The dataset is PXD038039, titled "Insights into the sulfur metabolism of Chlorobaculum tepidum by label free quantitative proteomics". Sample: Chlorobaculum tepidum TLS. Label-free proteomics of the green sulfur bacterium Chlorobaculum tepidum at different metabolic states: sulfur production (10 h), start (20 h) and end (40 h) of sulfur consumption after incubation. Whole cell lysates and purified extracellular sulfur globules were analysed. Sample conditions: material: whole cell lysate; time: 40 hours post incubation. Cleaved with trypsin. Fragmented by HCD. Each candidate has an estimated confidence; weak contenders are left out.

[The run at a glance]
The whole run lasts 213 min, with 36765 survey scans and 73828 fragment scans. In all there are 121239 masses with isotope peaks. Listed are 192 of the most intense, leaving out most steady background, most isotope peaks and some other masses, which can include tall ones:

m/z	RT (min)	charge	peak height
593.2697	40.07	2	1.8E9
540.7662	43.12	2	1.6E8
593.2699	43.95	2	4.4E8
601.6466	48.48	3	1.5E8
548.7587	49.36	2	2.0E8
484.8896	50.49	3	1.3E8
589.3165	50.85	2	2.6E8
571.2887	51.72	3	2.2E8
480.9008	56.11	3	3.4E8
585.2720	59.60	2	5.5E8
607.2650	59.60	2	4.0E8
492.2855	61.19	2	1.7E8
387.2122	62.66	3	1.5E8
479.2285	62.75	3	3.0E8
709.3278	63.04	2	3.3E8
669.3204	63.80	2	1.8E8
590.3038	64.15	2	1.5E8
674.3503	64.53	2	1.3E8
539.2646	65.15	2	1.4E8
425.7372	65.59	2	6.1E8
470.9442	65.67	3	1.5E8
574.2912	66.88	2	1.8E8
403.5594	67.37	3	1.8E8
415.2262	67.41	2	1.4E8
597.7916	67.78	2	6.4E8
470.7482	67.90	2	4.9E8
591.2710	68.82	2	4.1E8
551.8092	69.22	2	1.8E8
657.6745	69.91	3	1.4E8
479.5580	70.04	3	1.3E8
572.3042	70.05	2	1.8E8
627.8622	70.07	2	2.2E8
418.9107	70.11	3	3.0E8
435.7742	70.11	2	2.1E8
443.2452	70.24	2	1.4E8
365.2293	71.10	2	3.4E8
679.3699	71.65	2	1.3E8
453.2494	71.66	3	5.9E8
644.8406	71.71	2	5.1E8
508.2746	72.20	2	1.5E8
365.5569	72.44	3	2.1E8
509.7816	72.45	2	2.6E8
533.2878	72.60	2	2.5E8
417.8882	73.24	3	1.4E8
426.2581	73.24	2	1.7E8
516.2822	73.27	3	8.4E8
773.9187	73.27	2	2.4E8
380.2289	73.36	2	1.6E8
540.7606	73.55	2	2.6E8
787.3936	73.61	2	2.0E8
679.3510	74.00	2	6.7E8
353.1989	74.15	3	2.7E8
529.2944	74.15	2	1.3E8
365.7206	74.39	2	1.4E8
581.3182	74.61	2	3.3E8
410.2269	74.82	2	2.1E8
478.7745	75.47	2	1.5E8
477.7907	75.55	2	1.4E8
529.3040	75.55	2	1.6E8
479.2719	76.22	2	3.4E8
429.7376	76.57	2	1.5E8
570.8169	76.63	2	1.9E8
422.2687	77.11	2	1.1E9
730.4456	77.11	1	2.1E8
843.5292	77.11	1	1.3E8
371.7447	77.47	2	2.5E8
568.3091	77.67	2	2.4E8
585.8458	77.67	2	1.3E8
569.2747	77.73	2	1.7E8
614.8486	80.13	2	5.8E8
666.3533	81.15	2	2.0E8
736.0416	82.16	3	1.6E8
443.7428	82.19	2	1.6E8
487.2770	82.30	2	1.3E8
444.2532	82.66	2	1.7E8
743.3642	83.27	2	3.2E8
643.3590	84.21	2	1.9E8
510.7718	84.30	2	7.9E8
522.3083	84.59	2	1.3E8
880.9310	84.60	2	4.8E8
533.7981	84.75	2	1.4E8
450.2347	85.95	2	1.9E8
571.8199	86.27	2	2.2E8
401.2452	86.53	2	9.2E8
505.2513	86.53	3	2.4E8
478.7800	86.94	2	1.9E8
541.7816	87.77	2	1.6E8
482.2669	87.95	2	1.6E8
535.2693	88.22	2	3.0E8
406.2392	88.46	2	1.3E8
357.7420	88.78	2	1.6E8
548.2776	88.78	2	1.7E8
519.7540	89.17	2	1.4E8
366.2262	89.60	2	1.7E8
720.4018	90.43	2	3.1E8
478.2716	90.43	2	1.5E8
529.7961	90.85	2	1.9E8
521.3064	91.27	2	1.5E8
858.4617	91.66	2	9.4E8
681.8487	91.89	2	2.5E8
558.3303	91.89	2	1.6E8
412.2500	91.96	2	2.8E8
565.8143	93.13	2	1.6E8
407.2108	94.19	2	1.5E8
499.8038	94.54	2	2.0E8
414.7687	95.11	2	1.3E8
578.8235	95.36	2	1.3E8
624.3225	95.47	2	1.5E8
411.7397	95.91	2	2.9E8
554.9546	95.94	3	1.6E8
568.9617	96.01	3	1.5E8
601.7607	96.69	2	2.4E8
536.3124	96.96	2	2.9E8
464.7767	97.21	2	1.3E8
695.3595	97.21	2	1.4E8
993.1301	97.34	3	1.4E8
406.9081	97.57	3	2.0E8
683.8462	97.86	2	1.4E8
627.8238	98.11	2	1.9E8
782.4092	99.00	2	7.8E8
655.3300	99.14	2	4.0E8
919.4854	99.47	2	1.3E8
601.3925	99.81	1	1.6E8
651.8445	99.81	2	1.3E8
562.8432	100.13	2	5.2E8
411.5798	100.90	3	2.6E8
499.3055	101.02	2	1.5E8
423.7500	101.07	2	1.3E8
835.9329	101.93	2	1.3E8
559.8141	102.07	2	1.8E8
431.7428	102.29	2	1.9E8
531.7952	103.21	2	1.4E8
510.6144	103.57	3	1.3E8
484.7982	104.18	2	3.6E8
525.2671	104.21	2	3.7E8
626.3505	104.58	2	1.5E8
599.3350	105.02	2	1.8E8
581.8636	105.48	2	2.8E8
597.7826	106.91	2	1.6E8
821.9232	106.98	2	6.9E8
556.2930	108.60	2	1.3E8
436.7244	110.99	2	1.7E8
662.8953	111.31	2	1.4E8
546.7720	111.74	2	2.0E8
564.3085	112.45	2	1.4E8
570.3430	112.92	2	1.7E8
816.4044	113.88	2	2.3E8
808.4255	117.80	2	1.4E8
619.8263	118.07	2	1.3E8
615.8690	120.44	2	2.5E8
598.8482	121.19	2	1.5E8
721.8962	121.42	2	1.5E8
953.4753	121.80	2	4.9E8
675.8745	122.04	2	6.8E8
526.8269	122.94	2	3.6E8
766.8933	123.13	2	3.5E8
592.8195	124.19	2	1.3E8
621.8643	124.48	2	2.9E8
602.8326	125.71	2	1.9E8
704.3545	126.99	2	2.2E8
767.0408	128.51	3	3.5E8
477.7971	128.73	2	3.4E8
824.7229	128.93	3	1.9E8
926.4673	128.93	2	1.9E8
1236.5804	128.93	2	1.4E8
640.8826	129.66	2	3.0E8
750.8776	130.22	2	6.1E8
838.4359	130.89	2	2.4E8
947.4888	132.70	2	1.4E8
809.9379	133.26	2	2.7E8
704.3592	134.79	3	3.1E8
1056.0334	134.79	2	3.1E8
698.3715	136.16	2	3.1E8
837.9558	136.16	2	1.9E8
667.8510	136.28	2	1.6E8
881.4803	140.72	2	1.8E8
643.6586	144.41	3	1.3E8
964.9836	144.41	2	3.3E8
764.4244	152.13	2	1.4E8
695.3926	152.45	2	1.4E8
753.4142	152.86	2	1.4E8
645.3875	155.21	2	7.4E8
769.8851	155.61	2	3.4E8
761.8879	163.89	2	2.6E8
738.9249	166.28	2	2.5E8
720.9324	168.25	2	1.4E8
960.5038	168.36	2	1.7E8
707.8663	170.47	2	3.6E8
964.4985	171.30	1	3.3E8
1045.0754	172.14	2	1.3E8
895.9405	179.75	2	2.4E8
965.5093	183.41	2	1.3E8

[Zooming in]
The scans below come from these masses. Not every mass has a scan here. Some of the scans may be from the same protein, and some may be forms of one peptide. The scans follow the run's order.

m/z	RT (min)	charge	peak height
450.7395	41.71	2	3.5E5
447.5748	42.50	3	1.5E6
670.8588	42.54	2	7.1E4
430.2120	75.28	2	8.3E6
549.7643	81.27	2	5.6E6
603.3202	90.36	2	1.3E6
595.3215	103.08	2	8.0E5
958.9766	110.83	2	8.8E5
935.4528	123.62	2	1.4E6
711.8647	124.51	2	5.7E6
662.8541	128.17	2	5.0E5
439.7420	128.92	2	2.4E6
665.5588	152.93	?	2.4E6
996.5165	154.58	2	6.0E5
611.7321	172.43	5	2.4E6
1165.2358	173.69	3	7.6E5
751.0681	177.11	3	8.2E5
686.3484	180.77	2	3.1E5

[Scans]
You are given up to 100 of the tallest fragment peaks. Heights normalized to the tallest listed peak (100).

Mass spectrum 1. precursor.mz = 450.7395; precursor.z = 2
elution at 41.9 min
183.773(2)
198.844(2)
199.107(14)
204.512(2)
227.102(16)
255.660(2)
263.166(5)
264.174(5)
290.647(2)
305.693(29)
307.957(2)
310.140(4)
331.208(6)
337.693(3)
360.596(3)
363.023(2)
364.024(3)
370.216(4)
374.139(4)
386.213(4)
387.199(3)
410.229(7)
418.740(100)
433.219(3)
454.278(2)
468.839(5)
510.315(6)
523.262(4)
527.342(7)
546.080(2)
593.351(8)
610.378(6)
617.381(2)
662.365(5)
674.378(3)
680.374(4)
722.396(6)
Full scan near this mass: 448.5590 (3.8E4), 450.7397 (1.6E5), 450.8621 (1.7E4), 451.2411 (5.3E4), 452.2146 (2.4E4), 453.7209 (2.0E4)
Ranked matches: not identified

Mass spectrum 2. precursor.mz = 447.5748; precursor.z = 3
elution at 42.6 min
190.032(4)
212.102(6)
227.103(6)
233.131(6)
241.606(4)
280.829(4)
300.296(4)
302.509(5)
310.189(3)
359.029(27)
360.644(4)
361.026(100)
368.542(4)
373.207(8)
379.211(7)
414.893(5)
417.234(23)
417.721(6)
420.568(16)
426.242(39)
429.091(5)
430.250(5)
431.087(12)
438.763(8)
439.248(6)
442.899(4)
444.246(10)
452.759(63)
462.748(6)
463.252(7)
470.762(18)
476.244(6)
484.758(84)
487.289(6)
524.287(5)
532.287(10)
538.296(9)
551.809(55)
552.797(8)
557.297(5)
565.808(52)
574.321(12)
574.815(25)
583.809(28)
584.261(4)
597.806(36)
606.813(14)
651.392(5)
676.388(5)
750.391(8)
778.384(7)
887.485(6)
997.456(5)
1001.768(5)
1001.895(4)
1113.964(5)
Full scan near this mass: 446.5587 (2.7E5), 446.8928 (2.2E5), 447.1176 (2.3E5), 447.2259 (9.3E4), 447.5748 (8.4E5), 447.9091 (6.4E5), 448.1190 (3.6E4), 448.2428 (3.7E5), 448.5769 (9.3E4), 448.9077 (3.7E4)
Ranked matches:
- M[Oxidation]LRPSRPNPEK (90%)
Source protein: NADH-quinone oxidoreductase subunit A (nuoA, Q8KEC3)
Annotated peaks: 484.76 is b8++, 426.24 is precursor-CH4SO+++, 597.81 is b10++, 532.29 is y9-NH3++, 373.21 is y3, 379.21 is b6++, 463.25 is y8++ isotope, 476.24 is b8-NH3++, 462.75 is y8++, 233.13 is a2

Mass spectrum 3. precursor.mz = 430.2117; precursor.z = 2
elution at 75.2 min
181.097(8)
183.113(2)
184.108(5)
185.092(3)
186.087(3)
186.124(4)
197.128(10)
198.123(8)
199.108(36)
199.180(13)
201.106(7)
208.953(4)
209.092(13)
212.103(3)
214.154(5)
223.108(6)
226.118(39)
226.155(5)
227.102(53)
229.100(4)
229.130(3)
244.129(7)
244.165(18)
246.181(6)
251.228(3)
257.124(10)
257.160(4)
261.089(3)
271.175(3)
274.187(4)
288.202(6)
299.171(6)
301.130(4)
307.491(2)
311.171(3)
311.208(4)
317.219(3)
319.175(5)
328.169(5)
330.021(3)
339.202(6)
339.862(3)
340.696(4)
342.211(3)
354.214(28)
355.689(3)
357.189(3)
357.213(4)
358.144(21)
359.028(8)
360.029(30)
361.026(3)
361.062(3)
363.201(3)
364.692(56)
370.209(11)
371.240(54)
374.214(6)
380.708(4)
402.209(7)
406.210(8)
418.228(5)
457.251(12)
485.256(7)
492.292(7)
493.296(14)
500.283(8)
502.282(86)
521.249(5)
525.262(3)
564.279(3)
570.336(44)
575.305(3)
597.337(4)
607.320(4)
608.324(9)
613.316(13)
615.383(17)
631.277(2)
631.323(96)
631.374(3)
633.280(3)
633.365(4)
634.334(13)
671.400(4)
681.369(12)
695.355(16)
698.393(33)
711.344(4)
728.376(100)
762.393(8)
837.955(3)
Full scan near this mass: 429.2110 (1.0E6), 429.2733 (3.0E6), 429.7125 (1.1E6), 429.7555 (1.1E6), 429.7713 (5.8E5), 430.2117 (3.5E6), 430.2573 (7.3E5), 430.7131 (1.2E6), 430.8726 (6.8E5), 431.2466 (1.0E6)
Ranked matches:
- MPEMPVR (99%)
Source protein: NADH-quinone oxidoreductase subunit A (nuoA, Q8KEC3)
Annotated peaks: 728.38 is y6, 631.32 is y5, 502.28 is y4, 364.69 is y6++, 371.24 is y3, 227.10 is int(PE), 199.11 is int(PE-CO), 354.21 is y3-NH3, 358.14 is b3, 613.32 is y5-H2O, 209.09 is int(PE-H2O), 197.13 is int(PV), 485.26 is y4-NH3, 201.11 is a2, 328.17 is int(MPV), 711.34 is y6-NH3, 257.16 is y2-NH3, 229.10 is b2, 274.19 is y2, 355.69 is y6-H2O++, 261.09 is int(EM)

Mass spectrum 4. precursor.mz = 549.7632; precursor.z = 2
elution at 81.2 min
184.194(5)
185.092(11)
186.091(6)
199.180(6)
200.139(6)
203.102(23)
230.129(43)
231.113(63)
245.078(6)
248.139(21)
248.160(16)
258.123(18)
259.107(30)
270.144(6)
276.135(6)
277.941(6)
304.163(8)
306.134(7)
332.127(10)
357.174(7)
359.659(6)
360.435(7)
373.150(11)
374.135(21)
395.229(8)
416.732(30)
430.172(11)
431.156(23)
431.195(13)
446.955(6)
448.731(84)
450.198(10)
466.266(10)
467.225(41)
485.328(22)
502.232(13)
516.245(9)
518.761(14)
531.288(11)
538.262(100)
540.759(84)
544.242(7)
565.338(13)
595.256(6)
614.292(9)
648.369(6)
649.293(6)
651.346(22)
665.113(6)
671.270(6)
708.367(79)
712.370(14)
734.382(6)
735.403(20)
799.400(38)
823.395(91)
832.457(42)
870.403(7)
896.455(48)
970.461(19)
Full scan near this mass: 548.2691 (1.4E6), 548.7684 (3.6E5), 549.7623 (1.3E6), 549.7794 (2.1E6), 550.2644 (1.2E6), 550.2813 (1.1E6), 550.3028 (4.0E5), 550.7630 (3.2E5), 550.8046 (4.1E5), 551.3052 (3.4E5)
Ranked matches:
- QFDGLAYER (99%)
Source protein: Uncharacterized protein (CT1012, Q8KDN3)
Annotated peaks: 538.26 is y4, 823.40 is y7, 540.76 is precursor-H2O++, 708.37 is y6, 467.23 is y3, 259.11 is b2-NH3, 431.16 is b4-NH3, 651.35 is y5, 374.14 is b3-NH3, 248.14 is a2, 970.46 is y8, 258.12 is b2-H2O, 430.17 is b4-H2O, 373.15 is b3-H2O, 450.20 is y3-NH3, 614.29 is b6-H2O, 304.16 is y2, 357.17 is int(DGLA), 544.24 is b5-NH3, 276.14 is b2
Further peaks fit a co-eluting peptide: TTPSM[Oxidation]VAFTK [z=2] - 203.10 is b2, 248.16 is y2, 395.23 is y3, 466.27 is y4, 565.34 is y5, 712.37 is y6, 799.40 is y7, 896.46 is y8

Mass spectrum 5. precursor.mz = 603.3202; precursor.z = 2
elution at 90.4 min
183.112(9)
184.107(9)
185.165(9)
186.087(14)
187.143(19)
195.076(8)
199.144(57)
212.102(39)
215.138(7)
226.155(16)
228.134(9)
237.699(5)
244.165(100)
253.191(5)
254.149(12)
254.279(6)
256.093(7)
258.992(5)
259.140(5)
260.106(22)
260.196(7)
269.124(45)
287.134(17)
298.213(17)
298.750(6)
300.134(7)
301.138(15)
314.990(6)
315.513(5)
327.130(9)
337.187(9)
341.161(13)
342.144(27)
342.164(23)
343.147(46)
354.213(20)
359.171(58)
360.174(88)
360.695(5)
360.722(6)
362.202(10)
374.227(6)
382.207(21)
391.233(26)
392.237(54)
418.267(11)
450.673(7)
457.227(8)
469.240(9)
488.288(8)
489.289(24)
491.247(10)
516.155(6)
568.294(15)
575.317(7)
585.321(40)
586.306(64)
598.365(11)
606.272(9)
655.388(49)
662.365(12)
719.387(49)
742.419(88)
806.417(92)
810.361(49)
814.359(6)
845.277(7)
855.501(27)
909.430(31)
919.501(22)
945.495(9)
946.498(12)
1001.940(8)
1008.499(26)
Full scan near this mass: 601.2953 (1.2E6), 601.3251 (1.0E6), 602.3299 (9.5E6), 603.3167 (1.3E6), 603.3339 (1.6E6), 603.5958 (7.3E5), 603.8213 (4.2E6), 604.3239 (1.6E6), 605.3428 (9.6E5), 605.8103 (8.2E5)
Ranked matches:
- GGATLSGGGLM[Oxidation]LR (90%)
Source protein: Uncharacterized protein (CT1012, Q8KDN3)
Annotated peaks: 806.42 is y8, 742.42 is y8-CH4SO, 655.39 is y7-CH4SO, 719.39 is y7, 269.12 is b4-H2O, 855.50 is y9-CH4SO, 919.50 is y9, 382.21 is b5-H2O, 287.13 is b4, 186.09 is b3, 662.37 is y6, 598.37 is y6-CH4SO, 469.24 is b6-H2O, 259.14 is a4

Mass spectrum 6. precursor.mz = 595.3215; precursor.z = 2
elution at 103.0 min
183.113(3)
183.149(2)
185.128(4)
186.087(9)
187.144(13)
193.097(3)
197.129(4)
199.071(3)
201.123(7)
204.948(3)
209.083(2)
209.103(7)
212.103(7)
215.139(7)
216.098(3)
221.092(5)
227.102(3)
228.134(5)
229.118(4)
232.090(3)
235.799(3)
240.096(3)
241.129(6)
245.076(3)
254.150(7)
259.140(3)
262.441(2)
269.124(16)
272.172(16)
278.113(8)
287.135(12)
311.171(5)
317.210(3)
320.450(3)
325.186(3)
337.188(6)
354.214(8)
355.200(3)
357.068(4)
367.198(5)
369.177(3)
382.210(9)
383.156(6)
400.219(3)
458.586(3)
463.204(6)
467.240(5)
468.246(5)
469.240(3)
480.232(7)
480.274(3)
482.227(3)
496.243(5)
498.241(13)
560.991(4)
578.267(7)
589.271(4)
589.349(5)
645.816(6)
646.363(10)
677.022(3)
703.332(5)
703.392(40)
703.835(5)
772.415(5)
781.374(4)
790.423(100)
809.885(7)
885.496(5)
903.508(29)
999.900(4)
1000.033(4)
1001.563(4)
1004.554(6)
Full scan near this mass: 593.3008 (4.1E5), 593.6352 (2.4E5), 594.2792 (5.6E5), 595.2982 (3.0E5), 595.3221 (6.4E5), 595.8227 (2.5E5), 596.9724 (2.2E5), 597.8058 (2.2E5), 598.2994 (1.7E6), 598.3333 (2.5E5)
Compared with scan 5, the neutral mass is about 16.00 Da lighter. Shared peaks include scan 5's b3 and b4. Shifted by that mass: that scan's y7 to 703.39, y8 to 790.42, y9 to 903.51.
Ranked matches:
- GGATLSGGGLMLR (99%)
Source protein: Uncharacterized protein (CT1012, Q8KDN3)
Annotated peaks: 790.42 is y8, 703.39 is y7, 903.51 is y9, 269.12 is b4-H2O, 187.14 is int(TL-CO), 287.14 is b4, 186.09 is b3, 382.21 is b5-H2O, 201.12 is int(LS), 215.14 is int(TL), 1004.55 is y10, 228.13 is int(GGL), 772.42 is y8-H2O, 885.50 is y9-H2O, 589.35 is y5, 197.13 is int(TL-H2O), 400.22 is b5, 469.24 is b6-H2O, 259.14 is a4, 183.11 is int(LS-H2O)

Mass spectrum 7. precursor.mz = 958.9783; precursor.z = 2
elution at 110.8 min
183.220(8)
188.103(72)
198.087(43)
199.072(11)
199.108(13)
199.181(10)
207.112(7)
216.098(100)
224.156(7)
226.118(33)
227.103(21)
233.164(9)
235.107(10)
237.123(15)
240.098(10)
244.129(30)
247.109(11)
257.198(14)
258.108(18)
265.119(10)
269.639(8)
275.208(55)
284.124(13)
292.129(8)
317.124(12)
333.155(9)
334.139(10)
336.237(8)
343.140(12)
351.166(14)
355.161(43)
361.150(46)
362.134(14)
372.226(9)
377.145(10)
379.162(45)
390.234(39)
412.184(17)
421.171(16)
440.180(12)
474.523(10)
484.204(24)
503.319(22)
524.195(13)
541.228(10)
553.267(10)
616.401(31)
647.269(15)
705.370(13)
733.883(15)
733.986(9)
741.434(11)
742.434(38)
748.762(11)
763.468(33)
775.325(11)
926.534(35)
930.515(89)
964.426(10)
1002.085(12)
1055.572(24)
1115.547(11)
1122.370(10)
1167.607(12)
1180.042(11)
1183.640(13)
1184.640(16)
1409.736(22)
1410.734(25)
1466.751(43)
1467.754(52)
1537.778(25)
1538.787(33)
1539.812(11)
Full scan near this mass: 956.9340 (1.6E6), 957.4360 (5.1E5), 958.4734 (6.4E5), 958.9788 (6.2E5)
Ranked matches: not identified

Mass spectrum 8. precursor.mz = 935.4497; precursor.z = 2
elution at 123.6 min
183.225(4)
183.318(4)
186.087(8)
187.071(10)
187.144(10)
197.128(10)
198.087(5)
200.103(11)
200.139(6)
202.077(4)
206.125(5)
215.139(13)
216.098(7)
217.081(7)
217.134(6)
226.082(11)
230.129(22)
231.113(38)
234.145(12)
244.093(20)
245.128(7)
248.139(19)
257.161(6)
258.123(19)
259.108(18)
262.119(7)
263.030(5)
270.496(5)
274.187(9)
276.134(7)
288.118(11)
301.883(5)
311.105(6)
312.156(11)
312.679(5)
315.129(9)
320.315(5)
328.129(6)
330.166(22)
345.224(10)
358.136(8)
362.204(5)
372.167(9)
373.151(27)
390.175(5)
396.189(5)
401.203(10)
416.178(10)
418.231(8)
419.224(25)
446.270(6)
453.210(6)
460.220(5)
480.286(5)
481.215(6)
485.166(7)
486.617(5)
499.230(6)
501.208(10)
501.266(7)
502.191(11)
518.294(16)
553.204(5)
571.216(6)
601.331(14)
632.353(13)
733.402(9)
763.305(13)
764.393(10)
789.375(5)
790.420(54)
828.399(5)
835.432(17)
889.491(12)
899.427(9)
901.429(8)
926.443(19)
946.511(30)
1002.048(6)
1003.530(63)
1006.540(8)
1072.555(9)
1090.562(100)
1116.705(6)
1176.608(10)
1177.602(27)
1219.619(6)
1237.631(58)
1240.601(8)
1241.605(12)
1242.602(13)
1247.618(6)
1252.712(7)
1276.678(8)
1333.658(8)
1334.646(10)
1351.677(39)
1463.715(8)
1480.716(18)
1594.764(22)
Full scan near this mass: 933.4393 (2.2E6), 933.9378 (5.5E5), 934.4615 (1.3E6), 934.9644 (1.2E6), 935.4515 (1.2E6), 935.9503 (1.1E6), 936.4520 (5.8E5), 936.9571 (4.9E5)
Ranked matches:
- QFNENFSGGVGTWTAVR (99%)
Source protein: Uncharacterized protein (CT1012, Q8KDN3)
Annotated peaks: 1090.56 is y11, 1003.53 is y10, 1237.63 is y12, 790.42 is y7, 1351.68 is y13, 946.51 is y9, 373.15 is b3-NH3, 1594.76 is y15, 244.09 is int(NE), 248.14 is a2, 926.44 is precursor-H2O++, 258.12 is b2-H2O, 1480.72 is y14, 259.11 is b2-NH3, 763.31 is b6-NH3, 632.35 is y5, 889.49 is y8, 502.19 is b4-NH3, 226.08 is int(NE-H2O), 501.21 is b4-H2O, 1334.65 is y13-NH3, 345.22 is y3, 372.17 is b3-H2O, 1072.56 is y11-H2O, 274.19 is y2, 733.40 is y6, 358.14 is int(NEN), 1333.66 is y13-H2O, 276.13 is b2, 262.12 is int(FN), 216.10 is int(NE-CO), 1219.62 is y12-H2O, 446.27 is y4, 257.16 is y2-NH3, 390.18 is b3, 460.22 is int(TWTA), 789.38 is y15-NH3++

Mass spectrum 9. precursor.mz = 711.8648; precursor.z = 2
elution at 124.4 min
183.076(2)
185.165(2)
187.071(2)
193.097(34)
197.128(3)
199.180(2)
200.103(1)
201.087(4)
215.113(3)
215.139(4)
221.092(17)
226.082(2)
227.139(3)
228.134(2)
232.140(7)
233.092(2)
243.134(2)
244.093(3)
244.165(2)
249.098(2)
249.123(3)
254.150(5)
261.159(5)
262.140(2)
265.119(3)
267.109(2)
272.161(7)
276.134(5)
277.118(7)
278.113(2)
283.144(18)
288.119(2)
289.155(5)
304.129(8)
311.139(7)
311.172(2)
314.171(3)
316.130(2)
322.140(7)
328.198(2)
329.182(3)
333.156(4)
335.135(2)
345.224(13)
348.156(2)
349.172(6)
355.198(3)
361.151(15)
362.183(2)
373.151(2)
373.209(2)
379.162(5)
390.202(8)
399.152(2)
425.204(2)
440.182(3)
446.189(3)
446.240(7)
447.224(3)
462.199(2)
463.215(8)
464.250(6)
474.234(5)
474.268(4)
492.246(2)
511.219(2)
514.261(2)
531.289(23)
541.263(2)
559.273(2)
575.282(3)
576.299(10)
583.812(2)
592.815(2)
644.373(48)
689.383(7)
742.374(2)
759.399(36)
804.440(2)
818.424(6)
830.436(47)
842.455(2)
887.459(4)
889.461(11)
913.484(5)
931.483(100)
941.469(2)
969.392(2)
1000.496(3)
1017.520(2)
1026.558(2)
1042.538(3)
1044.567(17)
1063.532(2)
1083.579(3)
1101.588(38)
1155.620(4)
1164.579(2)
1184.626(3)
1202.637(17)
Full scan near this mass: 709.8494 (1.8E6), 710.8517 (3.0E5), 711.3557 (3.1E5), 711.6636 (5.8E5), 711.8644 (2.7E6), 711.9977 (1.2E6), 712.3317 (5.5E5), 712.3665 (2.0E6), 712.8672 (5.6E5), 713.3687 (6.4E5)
Ranked matches:
- GYTGLTADLGELGR (99%)
Source protein: Uncharacterized protein (CT1012, Q8KDN3)
Annotated peaks: 931.48 is y9, 644.37 is y6, 830.44 is y8, 1101.59 is y11, 759.40 is y7, 193.10 is a2, 531.29 is y5, 1044.57 is y10, 221.09 is b2, 1202.64 is y12, 361.15 is b4-H2O, 345.22 is y3, 304.13 is b3-H2O, 272.16 is int(TGL), 232.14 is y2, 322.14 is b3, 464.25 is a5, 379.16 is b4, 474.23 is b5-H2O, 254.15 is int(TGL-H2O), 474.27 is y4, 215.14 is int(LT), 575.28 is b6-H2O, 1083.58 is y11-H2O, 1184.63 is y12-H2O, 215.11 is y2-NH3, 265.12 is int(YT), 197.13 is int(LT-H2O), 373.21 is int(TGLT), 492.25 is b5, 288.12 is int(TAD), 243.13 is int(EL), 592.82 is y12-H2O++, 1026.56 is y10-H2O, 514.26 is y5-NH3, 187.07 is int(AD), 328.20 is y3-NH3, 742.37 is y7-NH3

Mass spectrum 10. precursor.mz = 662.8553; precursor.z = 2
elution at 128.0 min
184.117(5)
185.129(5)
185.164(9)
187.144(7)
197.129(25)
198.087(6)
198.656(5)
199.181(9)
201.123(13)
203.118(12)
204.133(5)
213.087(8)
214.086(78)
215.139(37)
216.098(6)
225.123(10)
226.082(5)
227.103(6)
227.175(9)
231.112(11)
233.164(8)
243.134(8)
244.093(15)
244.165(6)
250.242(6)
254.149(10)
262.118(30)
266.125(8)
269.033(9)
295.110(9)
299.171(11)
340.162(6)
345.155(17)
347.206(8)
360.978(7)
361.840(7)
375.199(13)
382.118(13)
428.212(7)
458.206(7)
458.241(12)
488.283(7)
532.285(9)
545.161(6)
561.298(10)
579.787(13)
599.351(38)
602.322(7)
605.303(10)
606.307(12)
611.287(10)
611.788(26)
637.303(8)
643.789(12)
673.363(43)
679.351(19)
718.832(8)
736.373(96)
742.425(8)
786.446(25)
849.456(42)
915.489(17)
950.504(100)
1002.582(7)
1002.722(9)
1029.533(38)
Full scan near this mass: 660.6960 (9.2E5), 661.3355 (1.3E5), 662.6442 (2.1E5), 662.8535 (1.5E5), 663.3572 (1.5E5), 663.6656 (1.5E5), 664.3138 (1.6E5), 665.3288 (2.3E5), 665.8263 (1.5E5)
Ranked matches:
- GGFITIGFQGTAR (99%)
Source protein: Uncharacterized protein (CT1012, Q8KDN3)
Annotated peaks: 950.50 is y9, 736.37 is y7, 849.46 is y8, 262.12 is b3, 679.35 is y6, 375.20 is b4, 458.24 is b5-H2O, 532.29 is y5, 347.21 is y3

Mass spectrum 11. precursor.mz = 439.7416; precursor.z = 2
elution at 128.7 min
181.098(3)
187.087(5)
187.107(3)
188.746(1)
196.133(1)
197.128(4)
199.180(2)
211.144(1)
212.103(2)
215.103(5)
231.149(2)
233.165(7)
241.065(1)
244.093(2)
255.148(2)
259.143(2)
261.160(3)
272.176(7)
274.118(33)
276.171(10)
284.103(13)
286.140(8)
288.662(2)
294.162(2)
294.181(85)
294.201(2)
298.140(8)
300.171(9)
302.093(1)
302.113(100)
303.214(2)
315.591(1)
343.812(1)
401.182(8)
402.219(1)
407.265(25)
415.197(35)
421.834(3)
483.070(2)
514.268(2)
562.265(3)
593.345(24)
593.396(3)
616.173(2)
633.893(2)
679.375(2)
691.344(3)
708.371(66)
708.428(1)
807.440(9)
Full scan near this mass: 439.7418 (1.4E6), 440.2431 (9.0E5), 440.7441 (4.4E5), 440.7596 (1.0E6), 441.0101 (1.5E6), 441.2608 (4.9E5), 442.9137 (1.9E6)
Ranked matches:
- AVDWLFK (99%)
Source protein: Uncharacterized protein (CT0281, Q8KFP1)
Annotated peaks: 302.11 is int(DW), 294.18 is y2, 708.37 is y5, 415.20 is int(DWL), 274.12 is int(DW-CO), 407.27 is y3, 593.35 is y4, 276.17 is y2-H2O, 300.17 is int(WL), 807.44 is y6, 401.18 is int(VDW), 286.14 is b3, 233.17 is int(LF-CO), 272.18 is int(WL-CO), 215.10 is int(VD), 562.27 is int(DWLF), 187.11 is int(VD-CO), 691.34 is y5-NH3, 261.16 is int(LF), 288.66 is y4-NH3++, 514.27 is int(VDWL)

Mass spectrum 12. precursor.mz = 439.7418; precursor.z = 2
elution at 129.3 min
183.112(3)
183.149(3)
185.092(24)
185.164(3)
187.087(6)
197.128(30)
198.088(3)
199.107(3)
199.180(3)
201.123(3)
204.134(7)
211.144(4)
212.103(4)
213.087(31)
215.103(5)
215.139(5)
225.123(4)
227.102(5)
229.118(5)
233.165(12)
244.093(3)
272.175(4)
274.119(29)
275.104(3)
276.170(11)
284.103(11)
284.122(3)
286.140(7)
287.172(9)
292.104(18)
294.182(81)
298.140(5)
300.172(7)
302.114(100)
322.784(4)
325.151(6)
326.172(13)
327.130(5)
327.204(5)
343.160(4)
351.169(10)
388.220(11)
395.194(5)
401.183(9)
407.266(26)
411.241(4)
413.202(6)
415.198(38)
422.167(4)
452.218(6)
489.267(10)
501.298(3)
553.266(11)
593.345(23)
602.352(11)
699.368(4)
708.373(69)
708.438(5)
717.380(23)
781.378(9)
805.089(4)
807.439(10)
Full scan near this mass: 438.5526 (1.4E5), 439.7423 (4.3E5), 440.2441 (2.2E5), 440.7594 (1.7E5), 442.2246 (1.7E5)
The same precursor as scan 11. The peaks in common include scan 11's b3, y2, y3, y4, y5 and y6.
Ranked matches:
- AVDWLFK (99%)
Source protein: Uncharacterized protein (CT0281, Q8KFP1)
Annotated peaks: 294.18 is y2, 708.37 is y5, 415.20 is int(DWL), 407.27 is y3, 593.35 is y4, 276.17 is y2-H2O, 807.44 is y6, 401.18 is int(VDW), 286.14 is b3

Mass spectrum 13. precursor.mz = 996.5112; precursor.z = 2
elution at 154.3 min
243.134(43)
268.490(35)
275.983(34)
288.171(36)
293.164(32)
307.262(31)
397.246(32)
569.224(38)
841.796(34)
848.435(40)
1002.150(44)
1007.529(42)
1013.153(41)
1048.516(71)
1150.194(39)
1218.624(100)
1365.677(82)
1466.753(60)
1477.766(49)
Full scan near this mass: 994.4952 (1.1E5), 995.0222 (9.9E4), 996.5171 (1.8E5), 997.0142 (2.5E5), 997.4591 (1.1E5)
Ranked matches:
- VPLSETFGLEAGAFVGAGGGR (90%)
Source protein: Uncharacterized protein (CT1012, Q8KDN3)
Annotated peaks: 1218.62 is y14, 1365.68 is y15, 1048.52 is y12, 1466.75 is y16, 243.13 is int(LE), 848.44 is y10, 397.25 is b4

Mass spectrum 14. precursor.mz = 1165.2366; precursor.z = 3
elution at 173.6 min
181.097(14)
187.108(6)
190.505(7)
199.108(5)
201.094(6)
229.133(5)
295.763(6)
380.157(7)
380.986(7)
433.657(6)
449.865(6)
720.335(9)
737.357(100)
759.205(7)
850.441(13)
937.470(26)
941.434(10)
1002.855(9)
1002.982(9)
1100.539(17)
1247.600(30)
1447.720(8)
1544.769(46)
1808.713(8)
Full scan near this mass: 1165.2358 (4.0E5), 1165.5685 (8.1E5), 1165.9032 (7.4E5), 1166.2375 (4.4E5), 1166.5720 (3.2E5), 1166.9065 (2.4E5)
Ranked matches:
- IGAGVSYVDFPNGGAIDSTQPTVFYSIPFGSSSR (60%)
- anything else (40%)
Source protein: Uncharacterized protein (CT1012, Q8KDN3), if the peptide is right
Annotated peaks: 737.36 is y7, 1544.77 is y14, 1247.60 is y11, 937.47 is y9, 1100.54 is y10, 181.10 is int(PT-H2O), 850.44 is y8, 720.34 is y7-NH3, 1447.72 is y13, 187.11 is int(VS), 199.11 is int(PT)

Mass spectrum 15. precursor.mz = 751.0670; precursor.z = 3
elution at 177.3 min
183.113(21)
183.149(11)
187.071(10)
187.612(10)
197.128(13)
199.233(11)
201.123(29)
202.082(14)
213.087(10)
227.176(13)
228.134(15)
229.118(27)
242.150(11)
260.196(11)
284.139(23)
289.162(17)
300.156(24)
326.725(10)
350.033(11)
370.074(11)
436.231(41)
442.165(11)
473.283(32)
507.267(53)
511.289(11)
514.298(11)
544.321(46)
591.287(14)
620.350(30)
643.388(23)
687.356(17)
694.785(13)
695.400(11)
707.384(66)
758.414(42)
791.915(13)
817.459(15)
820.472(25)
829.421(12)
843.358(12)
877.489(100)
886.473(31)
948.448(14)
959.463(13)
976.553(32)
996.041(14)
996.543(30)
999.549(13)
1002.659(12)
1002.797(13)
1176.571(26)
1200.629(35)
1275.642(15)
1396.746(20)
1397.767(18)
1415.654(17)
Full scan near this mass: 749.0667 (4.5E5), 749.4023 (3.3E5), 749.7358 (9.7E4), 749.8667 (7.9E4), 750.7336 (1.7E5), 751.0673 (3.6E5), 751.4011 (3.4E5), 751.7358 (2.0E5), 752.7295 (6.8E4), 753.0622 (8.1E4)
Ranked matches:
- LDAFNGPFKADVVGLSLAFGGR (99%)
Source protein: Uncharacterized protein (CT1012, Q8KDN3)
Annotated peaks: 877.49 is y9, 707.38 is y7, 507.27 is y5, 436.23 is y4, 976.55 is y10, 620.35 is y6, 201.12 is a2, 229.12 is b2, 1176.57 is b11, 820.47 is y8, 300.16 is b3, 289.16 is y3, 1275.64 is b12, 817.46 is y16++, 695.40 is y14++, 187.07 is int(DA)
Further peaks fit a co-eluting peptide: LSADALPWPVSNLQDVAGLAGR [z=3] - 473.28 is y5, 544.32 is y6, 643.39 is y7, 758.41 is y8, 886.47 is y9, 1200.63 is y12, 1396.75 is y14

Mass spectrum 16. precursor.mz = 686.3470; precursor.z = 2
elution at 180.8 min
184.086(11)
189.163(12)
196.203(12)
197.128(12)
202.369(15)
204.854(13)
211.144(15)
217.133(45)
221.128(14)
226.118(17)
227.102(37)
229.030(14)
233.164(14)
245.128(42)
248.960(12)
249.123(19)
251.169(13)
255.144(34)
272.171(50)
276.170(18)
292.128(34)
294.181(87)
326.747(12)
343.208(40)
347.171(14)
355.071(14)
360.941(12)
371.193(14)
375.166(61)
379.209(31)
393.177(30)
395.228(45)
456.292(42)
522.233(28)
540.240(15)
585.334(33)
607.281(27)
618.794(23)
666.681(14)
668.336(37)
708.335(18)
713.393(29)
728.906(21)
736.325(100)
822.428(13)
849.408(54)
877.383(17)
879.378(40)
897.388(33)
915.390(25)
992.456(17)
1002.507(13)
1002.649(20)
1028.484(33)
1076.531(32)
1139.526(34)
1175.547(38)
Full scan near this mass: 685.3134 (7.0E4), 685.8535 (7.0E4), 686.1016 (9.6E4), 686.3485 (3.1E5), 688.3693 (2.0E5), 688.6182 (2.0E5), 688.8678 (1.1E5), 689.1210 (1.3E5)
Ranked matches: unknown

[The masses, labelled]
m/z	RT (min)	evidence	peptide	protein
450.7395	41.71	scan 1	unknown	-
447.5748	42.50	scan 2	M[Oxidation]LRPSRPNPEK	nuoA
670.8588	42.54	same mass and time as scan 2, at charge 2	M[Oxidation]LRPSRPNPEK	nuoA
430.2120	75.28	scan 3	MPEMPVR	nuoA
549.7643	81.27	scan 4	QFDGLAYER	Uncharacterized protein (Q8KDN3)
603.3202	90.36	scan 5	GGATLSGGGLM[Oxidation]LR	Uncharacterized protein (Q8KDN3)
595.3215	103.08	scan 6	GGATLSGGGLMLR	Uncharacterized protein (Q8KDN3)
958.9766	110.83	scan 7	unknown	-
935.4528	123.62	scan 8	QFNENFSGGVGTWTAVR	Uncharacterized protein (Q8KDN3)
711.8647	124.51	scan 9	GYTGLTADLGELGR	Uncharacterized protein (Q8KDN3)
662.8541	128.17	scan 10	GGFITIGFQGTAR	Uncharacterized protein (Q8KDN3)
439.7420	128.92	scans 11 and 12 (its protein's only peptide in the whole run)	AVDWLFK	Uncharacterized protein (Q8KFP1) (rests on one peptide)
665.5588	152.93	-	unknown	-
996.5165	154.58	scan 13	VPLSETFGLEAGAFVGAGGGR	Uncharacterized protein (Q8KDN3)
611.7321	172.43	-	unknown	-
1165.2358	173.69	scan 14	IGAGVSYVDFPNGGAIDSTQPTVFYSIPFGSSSR (uncertain)	Uncharacterized protein (Q8KDN3), if the peptide is right
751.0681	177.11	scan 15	LDAFNGPFKADVVGLSLAFGGR	Uncharacterized protein (Q8KDN3)
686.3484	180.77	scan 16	unknown	-

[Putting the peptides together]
- Scans 2 and 3: 2 peptides of NADH-quinone oxidoreductase subunit A (nuoA, Q8KEC3). These scans cover residues 31-41 and 130-136 of its 143 residues.
- Scans 4, 5, 6, 8, 9, 10, 13 and 15: 7 peptides of Uncharacterized protein (CT1012, Q8KDN3). These scans cover residues 59-75, 79-139, 174-182 and 458-479 of its 479 residues. Scan 14 may belong here too.